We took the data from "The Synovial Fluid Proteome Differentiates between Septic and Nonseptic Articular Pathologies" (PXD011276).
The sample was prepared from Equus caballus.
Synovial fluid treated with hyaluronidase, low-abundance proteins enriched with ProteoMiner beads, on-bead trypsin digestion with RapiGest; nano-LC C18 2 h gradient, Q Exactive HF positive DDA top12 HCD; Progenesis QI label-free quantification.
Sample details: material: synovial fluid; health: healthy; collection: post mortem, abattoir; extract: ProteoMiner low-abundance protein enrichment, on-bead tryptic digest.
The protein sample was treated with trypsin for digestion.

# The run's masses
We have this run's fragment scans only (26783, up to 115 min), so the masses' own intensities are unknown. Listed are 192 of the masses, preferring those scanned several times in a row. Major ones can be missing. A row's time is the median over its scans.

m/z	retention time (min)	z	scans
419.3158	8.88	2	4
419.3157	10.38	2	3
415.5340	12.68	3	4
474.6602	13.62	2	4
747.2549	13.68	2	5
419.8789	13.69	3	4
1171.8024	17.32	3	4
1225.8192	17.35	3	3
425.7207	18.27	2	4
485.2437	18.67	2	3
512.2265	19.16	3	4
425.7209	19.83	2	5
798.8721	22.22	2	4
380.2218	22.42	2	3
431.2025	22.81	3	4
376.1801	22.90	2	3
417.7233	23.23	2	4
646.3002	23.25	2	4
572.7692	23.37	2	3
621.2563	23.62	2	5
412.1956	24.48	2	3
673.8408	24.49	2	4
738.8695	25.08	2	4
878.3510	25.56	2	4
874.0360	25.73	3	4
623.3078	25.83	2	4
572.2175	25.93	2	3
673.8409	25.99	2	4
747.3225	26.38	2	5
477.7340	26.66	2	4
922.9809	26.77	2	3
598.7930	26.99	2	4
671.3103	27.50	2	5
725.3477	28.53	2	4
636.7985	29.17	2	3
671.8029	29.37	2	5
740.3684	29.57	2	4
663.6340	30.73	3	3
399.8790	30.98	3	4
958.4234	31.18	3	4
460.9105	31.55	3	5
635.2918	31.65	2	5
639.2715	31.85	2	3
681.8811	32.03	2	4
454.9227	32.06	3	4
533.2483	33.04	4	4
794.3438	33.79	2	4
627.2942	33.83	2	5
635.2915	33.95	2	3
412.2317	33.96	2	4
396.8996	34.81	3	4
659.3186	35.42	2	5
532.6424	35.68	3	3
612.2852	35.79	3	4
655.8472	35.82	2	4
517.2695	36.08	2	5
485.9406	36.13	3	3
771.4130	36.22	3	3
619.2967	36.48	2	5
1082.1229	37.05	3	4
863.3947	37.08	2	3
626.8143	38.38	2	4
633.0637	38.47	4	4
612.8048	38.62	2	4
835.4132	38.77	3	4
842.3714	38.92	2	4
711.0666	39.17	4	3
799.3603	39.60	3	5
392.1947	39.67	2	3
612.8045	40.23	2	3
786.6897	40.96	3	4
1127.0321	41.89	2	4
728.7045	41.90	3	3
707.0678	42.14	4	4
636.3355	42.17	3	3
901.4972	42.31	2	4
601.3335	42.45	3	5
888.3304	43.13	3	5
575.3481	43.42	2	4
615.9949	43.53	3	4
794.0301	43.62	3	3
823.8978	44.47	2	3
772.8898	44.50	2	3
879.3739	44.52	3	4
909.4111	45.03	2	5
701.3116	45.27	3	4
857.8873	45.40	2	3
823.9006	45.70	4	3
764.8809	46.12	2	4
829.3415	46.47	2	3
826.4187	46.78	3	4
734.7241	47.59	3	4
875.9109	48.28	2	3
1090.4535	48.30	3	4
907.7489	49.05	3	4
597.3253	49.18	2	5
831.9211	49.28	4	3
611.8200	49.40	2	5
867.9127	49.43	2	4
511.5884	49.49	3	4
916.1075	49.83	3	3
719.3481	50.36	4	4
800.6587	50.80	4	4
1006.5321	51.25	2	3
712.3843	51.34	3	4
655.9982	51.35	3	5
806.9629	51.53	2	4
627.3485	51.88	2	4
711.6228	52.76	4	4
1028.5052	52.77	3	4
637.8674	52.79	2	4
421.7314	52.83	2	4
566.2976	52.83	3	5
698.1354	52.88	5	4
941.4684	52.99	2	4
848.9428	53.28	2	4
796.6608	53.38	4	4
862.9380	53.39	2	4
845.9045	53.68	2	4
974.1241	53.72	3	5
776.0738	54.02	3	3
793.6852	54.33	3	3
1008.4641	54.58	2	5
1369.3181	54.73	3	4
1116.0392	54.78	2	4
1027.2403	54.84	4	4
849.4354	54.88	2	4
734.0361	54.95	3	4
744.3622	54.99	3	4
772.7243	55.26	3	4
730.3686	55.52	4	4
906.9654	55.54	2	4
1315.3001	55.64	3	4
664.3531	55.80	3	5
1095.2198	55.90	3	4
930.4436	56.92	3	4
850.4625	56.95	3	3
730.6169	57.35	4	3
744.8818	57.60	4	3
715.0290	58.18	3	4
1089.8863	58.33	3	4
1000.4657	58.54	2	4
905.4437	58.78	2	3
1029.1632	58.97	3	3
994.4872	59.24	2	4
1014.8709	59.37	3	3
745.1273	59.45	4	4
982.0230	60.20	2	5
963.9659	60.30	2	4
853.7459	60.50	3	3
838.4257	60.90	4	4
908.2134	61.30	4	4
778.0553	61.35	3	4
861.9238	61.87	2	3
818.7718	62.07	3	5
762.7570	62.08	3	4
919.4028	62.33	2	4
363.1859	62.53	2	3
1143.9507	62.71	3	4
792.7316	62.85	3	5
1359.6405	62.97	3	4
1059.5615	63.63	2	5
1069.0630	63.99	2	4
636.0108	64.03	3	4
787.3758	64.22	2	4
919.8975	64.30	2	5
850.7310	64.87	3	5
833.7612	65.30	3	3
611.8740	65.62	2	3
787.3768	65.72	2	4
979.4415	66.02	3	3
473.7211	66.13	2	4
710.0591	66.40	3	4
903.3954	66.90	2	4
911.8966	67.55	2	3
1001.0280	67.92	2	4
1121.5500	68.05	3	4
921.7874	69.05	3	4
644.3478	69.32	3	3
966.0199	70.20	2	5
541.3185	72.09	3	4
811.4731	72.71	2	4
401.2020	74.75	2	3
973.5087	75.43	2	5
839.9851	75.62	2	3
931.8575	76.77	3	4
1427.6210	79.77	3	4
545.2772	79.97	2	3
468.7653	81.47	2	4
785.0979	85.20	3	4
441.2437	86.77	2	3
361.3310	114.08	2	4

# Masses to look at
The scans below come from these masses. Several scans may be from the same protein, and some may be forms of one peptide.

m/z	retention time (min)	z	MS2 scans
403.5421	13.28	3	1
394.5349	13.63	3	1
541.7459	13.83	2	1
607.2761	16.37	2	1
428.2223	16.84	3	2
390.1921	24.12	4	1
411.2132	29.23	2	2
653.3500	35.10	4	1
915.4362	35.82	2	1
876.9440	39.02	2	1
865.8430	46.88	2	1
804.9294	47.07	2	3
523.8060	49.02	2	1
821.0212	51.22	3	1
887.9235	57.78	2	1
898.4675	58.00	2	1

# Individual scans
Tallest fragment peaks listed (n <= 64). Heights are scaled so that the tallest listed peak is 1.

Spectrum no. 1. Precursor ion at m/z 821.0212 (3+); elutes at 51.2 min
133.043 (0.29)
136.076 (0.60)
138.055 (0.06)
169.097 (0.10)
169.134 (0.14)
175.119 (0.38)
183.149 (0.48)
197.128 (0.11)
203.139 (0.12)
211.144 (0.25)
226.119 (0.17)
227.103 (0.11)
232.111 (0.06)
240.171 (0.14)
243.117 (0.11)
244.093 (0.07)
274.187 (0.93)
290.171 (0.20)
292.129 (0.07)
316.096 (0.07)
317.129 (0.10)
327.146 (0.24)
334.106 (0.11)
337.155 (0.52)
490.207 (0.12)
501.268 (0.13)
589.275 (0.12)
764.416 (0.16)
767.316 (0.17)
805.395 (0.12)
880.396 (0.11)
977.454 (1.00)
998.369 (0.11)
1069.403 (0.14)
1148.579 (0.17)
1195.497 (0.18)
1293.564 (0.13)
Assignment: YQC(cam)TC(cam)LDGAVGC(cam)VPLC(cam)SMDVR (prob. 0.90)
Assigned peaks:
133.043  immonium C(cam)
136.076  immonium Y
169.134  int. VP-CO
175.119  y1
183.149  int. PL-CO
197.128  int. VP
211.144  int. PL
244.093  int. DGA
274.187  y2
292.129  b2
316.096  int. SMD-H2O
317.129  int. VGC(cam)
334.106  int. SMD
589.275  y5-H2O
767.316  y6
880.396  y7
977.454  y8
998.369  b8
1069.403  b9
1293.564  y11

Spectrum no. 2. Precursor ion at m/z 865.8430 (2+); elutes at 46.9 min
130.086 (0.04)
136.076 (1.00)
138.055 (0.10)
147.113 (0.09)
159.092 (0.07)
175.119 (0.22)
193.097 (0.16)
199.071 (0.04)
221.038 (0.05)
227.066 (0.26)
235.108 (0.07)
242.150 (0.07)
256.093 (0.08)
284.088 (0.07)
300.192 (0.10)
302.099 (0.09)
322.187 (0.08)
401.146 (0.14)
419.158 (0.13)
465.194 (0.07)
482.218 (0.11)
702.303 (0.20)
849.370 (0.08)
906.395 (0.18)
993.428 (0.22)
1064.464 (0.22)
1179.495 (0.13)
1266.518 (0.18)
Assignment: EDGYSDASGFGYC(cam)FR (prob. 0.99)
Assigned peaks:
136.076  immonium Y
175.119  y1
227.066  b2-H2O
284.088  b3-H2O
302.099  b3
322.187  y2
465.194  y3-NH3
482.218  y3
702.303  y5
849.370  y6
906.395  y7
993.428  y8
1064.464  y9
1179.495  y10
1266.518  y11

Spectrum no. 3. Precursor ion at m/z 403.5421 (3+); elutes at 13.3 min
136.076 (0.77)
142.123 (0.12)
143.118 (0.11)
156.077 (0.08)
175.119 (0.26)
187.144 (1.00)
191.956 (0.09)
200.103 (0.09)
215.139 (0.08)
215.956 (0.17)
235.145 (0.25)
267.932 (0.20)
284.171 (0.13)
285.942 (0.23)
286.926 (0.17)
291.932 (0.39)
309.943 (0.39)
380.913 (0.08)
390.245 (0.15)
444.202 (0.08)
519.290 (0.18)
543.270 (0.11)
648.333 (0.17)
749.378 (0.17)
Assignment: TLSGTTEESKR (prob. 0.99)
Assigned peaks:
175.119  y1
187.144  a2
215.139  b2
390.245  y3
519.290  y4
648.333  y5
749.378  y6

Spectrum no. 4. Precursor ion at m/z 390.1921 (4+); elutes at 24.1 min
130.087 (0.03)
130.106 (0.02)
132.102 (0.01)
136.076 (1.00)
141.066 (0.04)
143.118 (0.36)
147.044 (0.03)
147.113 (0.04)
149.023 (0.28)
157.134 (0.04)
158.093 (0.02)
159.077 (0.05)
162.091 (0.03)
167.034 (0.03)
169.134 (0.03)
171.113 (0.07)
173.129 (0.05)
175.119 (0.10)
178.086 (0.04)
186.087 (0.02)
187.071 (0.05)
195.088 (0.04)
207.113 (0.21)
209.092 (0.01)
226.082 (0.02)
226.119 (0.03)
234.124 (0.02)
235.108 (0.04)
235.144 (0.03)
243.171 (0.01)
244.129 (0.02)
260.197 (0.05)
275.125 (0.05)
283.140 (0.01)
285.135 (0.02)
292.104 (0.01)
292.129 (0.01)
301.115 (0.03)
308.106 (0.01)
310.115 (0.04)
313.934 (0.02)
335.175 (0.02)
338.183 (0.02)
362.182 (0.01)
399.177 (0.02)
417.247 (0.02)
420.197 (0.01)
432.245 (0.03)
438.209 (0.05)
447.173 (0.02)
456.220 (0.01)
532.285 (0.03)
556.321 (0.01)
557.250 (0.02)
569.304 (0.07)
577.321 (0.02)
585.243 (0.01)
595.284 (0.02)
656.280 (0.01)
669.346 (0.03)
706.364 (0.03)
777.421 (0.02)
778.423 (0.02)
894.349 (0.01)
Assignment: unidentified

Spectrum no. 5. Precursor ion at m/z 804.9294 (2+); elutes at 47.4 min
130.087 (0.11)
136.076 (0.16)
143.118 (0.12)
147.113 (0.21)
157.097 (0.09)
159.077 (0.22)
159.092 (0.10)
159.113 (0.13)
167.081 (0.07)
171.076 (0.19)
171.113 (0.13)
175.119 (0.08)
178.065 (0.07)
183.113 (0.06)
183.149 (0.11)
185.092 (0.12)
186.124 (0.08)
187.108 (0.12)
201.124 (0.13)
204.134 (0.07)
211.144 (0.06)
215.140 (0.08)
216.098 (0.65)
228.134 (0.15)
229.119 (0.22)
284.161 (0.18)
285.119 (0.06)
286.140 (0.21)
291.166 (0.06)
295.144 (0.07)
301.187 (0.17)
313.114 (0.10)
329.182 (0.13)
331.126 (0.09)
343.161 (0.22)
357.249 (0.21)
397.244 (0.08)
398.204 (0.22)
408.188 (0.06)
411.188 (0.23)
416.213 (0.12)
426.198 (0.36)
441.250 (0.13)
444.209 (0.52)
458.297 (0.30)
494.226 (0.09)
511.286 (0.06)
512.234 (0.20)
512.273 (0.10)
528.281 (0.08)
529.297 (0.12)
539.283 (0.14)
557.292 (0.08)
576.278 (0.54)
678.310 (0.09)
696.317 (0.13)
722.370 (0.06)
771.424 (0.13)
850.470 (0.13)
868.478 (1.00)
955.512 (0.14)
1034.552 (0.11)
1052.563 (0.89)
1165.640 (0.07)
Assignment: TGGLDLPSPPTDTPLK (prob. 0.99)
Assigned peaks:
130.087  y1-NH3
143.118  int. GL-CO
147.113  y1
157.097  int. PS-CO
159.077  b2
167.081  int. PS-H2O
171.113  int. GL
183.149  int. LP-CO
185.092  int. PS
201.124  int. LD-CO
211.144  int. LP
216.098  b3
228.134  int. GGL
229.119  int. LD
286.140  int. GLD
301.187  a4
329.182  b4
343.161  int. GGLD
357.249  y3
411.188  int. PPTD
416.213  a5
426.198  b5-H2O
444.209  b5
458.297  y4
512.234  int. PPTDT
529.297  a6
539.283  b6-H2O
557.292  b6
771.424  y7
850.470  y8-H2O
868.478  y8
955.512  y9
1034.552  y10-H2O
1052.563  y10
1165.640  y11

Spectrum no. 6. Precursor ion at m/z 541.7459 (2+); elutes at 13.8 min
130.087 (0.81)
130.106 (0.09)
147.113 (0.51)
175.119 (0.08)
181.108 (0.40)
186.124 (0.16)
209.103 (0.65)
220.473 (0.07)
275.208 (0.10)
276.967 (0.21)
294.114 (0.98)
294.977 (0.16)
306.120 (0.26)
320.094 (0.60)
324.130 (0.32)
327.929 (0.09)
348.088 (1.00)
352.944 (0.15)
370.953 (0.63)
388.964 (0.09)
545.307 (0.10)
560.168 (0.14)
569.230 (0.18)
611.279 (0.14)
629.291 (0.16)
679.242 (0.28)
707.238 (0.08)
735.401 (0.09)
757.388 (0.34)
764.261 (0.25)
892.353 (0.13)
Assignment: HADPDFTKK and an aluminium ion in place of three protons (+23.958 Da), position not fixed by the fragments (prob. 0.90)
Assigned peaks:
130.087  y1-NH3
147.113  y1
181.108  a2
209.103  b2
275.208  y2
320.094  a3
348.088  b3
560.168  b5
679.242  a6
707.238  b6
735.401  y6

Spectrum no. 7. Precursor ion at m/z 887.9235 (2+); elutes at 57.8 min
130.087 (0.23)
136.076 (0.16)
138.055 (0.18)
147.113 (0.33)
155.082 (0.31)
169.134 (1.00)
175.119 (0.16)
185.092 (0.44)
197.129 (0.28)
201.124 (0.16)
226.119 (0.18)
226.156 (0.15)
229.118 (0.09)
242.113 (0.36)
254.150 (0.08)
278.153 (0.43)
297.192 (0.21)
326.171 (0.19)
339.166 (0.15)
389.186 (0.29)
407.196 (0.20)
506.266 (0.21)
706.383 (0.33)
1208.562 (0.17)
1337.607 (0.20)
Assignment: (ac)-AAGPVEDNC(cam)ISLVEMK (prob. 0.99)
Assigned peaks:
130.087  y1-NH3
147.113  y1
155.082  int. GP
169.134  int. PV-CO
185.092  b2
197.129  int. PV
201.124  int. IS
226.119  int. AGP
229.118  int. VE
242.113  b3
254.150  int. GPV
278.153  y2
326.171  int. PVE
339.166  b4
389.186  y3-H2O
407.196  y3
506.266  y4
706.383  y6
1208.562  y10
1337.607  y11

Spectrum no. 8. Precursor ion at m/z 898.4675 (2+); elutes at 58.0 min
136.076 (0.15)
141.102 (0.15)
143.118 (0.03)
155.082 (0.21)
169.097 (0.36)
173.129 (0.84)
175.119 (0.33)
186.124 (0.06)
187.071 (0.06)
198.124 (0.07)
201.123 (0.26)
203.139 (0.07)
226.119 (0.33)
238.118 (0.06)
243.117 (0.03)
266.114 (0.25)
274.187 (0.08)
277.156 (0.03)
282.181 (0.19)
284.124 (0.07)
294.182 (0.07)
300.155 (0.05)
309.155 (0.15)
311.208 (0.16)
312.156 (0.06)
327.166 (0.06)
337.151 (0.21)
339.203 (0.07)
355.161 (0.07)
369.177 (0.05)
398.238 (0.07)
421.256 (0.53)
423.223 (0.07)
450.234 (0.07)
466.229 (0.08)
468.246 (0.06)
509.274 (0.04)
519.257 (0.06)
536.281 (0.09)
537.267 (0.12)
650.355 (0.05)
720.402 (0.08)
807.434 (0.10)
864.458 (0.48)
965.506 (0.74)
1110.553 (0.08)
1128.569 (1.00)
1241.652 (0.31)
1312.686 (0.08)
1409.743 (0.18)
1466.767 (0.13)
Assignment: SLEGPALYTGSALDFVR (prob. 0.99)
Assigned peaks:
136.076  immonium Y
141.102  int. PA-CO
155.082  int. GP
169.097  int. PA
173.129  a2
175.119  y1
187.071  int. EG
201.123  b2
226.119  int. GPA
266.114  int. EGP-H2O
274.187  y2
277.156  int. LY
282.181  int. PAL
284.124  int. EGP
300.155  int. LEG
312.156  b3-H2O
339.203  int. GPAL
355.161  int. EGPA
369.177  b4-H2O
421.256  y3
466.229  b5-H2O
519.257  y4-NH3
536.281  y4
537.267  b6-H2O
650.355  b7-H2O
720.402  y6
807.434  y7
864.458  y8
965.506  y9
1110.553  y10-H2O
1128.569  y10
1241.652  y11
1312.686  y12
1409.743  y13
1466.767  y14

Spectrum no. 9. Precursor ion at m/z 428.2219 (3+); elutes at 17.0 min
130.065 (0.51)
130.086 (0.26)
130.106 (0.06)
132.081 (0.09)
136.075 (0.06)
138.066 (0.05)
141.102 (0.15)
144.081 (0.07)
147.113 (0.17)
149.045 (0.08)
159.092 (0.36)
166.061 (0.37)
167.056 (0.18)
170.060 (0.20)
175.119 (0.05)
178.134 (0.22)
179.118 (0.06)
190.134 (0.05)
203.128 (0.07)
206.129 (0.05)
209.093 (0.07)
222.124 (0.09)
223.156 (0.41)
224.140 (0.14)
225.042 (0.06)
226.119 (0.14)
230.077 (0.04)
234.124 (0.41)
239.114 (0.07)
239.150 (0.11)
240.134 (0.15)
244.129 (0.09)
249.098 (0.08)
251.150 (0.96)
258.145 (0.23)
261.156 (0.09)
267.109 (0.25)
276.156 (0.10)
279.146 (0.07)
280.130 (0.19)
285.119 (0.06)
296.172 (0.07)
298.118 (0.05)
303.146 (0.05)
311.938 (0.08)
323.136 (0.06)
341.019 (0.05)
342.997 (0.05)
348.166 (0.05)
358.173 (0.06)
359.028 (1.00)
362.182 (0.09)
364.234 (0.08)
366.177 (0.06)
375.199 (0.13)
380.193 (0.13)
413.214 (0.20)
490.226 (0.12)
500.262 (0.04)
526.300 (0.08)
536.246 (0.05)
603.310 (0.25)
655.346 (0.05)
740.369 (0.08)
Assignment: no confident match

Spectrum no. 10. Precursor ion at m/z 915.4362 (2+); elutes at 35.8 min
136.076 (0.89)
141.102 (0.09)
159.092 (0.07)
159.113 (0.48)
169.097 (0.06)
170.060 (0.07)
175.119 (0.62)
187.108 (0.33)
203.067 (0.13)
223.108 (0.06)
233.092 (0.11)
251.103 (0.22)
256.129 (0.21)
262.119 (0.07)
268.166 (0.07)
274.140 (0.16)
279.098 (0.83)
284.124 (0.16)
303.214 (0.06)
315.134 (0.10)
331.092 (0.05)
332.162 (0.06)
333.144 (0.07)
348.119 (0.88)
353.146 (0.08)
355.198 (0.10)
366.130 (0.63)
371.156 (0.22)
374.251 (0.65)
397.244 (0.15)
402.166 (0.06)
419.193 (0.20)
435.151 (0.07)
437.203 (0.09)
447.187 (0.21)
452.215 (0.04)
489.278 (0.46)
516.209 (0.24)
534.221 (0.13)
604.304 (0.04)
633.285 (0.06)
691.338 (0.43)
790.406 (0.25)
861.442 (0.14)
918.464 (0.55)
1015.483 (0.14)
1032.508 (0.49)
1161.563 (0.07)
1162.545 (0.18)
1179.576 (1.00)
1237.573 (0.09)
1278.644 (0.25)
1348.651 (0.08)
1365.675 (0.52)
Assignment: YDSVSVFNGAVSDDAKR (prob. 0.99)
Assigned peaks:
136.076  immonium Y
159.113  int. SV-CO
169.097  int. SV-H2O
175.119  y1
187.108  int. SV
203.067  int. DS
251.103  a2
256.129  int. SVS-H2O
262.119  int. FN
274.140  int. SVS
279.098  b2
303.214  y2
348.119  b3-H2O
366.130  b3
374.251  y3
447.187  b4-H2O
489.278  y4
534.221  b5-H2O
604.304  y5
633.285  b6-H2O
691.338  y6
790.406  y7
861.442  y8
918.464  y9
1015.483  y10-NH3
1032.508  y10
1161.563  y11-H2O
1162.545  y11-NH3
1179.576  y11
1278.644  y12
1348.651  y13-NH3
1365.675  y13

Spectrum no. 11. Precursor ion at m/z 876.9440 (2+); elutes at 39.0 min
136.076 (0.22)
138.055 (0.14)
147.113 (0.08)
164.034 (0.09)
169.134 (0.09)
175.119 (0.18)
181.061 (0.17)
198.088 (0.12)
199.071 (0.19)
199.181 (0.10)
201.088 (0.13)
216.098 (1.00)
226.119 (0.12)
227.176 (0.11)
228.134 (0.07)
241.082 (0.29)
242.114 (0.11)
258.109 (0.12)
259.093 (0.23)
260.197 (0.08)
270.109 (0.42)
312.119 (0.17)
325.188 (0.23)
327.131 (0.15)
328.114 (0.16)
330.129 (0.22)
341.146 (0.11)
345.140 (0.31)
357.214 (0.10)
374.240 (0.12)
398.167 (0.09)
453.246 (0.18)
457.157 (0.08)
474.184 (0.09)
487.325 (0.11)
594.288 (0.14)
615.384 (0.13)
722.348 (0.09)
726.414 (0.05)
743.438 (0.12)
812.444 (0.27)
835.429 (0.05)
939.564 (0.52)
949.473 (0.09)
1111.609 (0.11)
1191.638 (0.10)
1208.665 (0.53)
Assignment: SQEEAPGDPVQQLNLK (prob. 0.99)
Assigned peaks:
147.113  y1
198.088  b2-H2O
199.071  b2-NH3
201.088  int. EA
216.098  b2
226.119  int. APG
228.134  int. VQ
241.082  int. EE-H2O
258.109  int. QE
259.093  int. EE
260.197  y2
270.109  int. PGD
312.119  int. EEA-H2O
325.188  int. PVQ
327.131  b3-H2O
328.114  b3-NH3
330.129  int. EEA
341.146  int. APGD
345.140  b3
357.214  y3-NH3
374.240  y3
453.246  int. PVQQ
457.157  b4-NH3
474.184  b4
487.325  y4
594.288  int. PGDPVQ
615.384  y5
726.414  y6-NH3
743.438  y6
939.564  y8
1111.609  y10
1191.638  y11-NH3
1208.665  y11

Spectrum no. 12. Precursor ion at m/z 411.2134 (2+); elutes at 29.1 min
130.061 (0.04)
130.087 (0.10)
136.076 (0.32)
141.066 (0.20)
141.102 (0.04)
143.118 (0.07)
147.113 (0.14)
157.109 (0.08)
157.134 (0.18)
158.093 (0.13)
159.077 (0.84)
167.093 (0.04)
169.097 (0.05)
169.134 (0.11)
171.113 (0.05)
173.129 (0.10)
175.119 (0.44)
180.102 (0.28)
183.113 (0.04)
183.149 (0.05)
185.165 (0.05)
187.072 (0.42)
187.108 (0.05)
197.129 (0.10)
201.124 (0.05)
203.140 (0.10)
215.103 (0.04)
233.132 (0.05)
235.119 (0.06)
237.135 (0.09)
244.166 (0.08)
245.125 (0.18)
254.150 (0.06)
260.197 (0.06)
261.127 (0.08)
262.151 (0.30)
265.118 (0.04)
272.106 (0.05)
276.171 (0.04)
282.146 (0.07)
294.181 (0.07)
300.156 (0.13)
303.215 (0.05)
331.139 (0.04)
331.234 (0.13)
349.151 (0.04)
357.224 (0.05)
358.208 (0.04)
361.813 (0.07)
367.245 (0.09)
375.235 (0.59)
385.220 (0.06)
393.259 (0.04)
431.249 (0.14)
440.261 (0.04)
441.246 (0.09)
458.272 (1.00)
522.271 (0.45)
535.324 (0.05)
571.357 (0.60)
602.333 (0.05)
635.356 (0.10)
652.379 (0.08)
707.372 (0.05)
Assignment: unknown

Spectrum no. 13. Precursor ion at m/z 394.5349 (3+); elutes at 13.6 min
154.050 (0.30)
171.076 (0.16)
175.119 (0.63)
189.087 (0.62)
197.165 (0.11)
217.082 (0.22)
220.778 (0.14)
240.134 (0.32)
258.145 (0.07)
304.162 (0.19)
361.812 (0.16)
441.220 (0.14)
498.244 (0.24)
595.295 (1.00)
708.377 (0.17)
Assignment: SEEKLPGHER (prob. 0.99)
Assigned peaks:
175.119  y1
189.087  a2
217.082  b2
240.134  int. EK-H2O
258.145  int. EK
304.162  y2
441.220  y3
498.244  y4
595.295  y5
708.377  y6

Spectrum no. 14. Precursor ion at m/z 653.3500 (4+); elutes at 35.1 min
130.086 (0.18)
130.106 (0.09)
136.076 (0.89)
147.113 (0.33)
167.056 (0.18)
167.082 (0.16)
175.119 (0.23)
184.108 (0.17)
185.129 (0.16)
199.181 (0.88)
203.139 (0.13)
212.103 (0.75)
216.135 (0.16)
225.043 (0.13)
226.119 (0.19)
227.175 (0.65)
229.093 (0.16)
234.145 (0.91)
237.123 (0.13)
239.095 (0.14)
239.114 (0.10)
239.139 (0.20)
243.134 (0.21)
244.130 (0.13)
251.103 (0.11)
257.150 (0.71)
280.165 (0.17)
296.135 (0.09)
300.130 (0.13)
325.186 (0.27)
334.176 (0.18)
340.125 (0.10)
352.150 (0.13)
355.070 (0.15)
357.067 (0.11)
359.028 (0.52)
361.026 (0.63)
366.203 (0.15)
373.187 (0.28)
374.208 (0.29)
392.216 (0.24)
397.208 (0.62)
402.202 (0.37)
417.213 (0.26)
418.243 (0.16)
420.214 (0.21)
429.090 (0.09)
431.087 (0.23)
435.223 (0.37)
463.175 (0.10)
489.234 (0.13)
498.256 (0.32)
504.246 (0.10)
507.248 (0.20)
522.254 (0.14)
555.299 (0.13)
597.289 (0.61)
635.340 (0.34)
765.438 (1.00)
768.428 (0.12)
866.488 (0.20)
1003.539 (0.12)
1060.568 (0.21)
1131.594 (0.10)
Assignment: LLLENNANPNLATTAGHTPLHTAAR (prob. 0.90)
Assigned peaks:
175.119  y1
199.181  a2
226.119  int. TAA-H2O
227.175  b2
244.130  int. TAA
296.135  int. GHT
300.130  int. NNA
325.186  int. PNL
418.243  y4
555.299  y5
765.438  y7
768.428  b7
866.488  y8
1003.539  y9
1060.568  y10
1131.594  y11

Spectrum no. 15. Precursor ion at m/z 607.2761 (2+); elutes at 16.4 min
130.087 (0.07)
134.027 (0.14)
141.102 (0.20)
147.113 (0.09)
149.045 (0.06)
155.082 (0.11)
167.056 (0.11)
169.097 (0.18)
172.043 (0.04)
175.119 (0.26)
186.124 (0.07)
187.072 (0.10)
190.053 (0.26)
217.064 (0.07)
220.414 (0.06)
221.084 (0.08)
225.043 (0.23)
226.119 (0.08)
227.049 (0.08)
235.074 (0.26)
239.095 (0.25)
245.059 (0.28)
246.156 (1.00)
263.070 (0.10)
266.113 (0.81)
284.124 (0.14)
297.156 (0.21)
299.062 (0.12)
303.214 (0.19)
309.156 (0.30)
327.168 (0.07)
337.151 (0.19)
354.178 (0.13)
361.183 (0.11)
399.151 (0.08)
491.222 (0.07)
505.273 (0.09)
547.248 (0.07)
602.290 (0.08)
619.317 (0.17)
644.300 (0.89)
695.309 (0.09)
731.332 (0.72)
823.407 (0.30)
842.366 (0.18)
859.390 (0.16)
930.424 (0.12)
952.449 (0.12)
Assignment: EGPAQSPGEDAR (prob. 0.99)
Assigned peaks:
141.102  int. PA-CO
155.082  int. GP
169.097  int. PA
175.119  y1
187.072  b2
226.119  int. GPA
246.156  y2
266.113  b3-H2O
284.124  b3
297.156  int. PAQ
337.151  b4-H2O
354.178  int. GPAQ
361.183  y3
399.151  int. PGED
547.248  y5
644.300  y6
731.332  y7
842.366  y8-NH3
859.390  y8
930.424  y9

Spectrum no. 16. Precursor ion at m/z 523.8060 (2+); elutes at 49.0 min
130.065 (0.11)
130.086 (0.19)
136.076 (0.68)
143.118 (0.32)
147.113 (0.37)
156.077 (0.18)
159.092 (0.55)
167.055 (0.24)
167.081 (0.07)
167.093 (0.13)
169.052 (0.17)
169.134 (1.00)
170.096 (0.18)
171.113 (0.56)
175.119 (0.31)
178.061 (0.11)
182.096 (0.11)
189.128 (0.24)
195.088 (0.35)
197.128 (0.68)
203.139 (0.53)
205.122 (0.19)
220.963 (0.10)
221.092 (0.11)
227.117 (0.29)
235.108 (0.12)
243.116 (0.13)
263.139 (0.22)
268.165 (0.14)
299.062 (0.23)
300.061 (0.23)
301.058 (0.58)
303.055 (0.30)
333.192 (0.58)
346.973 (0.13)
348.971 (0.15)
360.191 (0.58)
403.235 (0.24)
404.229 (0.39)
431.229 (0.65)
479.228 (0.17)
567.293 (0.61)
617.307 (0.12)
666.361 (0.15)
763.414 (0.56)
Assignment: IGIPVYAWK (prob. 0.99)
Assigned peaks:
130.086  y1-NH3
136.076  immonium Y
143.118  a2
147.113  y1
159.092  immonium W
171.113  b2
268.165  int. GIP
333.192  y2
360.191  int. PVY
404.229  y3
431.229  int. PVYA
567.293  y4
617.307  int. PVYAW
666.361  y5
763.414  y6

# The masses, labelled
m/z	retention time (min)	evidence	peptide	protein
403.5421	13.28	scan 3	TLSGTTEESKR	a variant or close relative of COL6A3
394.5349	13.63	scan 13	SEEKLPGHER	ANK1
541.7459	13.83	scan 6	HADPDFTKK and an aluminium ion in place of three protons (+23.958 Da), position not fixed by the fragments	ITIH2
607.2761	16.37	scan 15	EGPAQSPGEDAR	PCOLCE
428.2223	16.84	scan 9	unassigned	-
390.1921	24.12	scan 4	unassigned	-
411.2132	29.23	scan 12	unassigned	-
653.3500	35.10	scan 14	LLLENNANPNLATTAGHTPLHTAAR	ANK1
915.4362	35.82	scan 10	YDSVSVFNGAVSDDAKR	PCOLCE
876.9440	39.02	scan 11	SQEEAPGDPVQQLNLK	FERMT3
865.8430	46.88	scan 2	EDGYSDASGFGYC(cam)FR	LTBP4
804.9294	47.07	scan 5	TGGLDLPSPPTDTPLK	PCOLCE
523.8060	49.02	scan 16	IGIPVYAWK	adenosylhomocysteinase (A0A3Q2HUY8)
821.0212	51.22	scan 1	YQC(cam)TC(cam)LDGAVGC(cam)VPLC(cam)SMDVR	CCN2
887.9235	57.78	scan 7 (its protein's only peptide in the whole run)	(ac)-AAGPVEDNC(cam)ISLVEMK	IL18 (rests on one peptide)
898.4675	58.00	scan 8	SLEGPALYTGSALDFVR	COL6A3

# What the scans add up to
- Scans 3 and 8: 2 peptides of Collagen alpha-3(VI) chain (COL6A3, A0A5F5PTP6) or of its close relatives.
- Scans 5, 10 and 15: 3 peptides of Procollagen C-endopeptidase enhancer (PCOLCE, F6WZ69). These scans cover residues 251-267, 316-327 and 423-438 of its 495 residues.
- Scans 13 and 14: 2 peptides of Ankyrin-1 (ANK1, A0A3Q2H0W2). These scans cover residues 521-545 and 1687-1696 of its 1921 residues.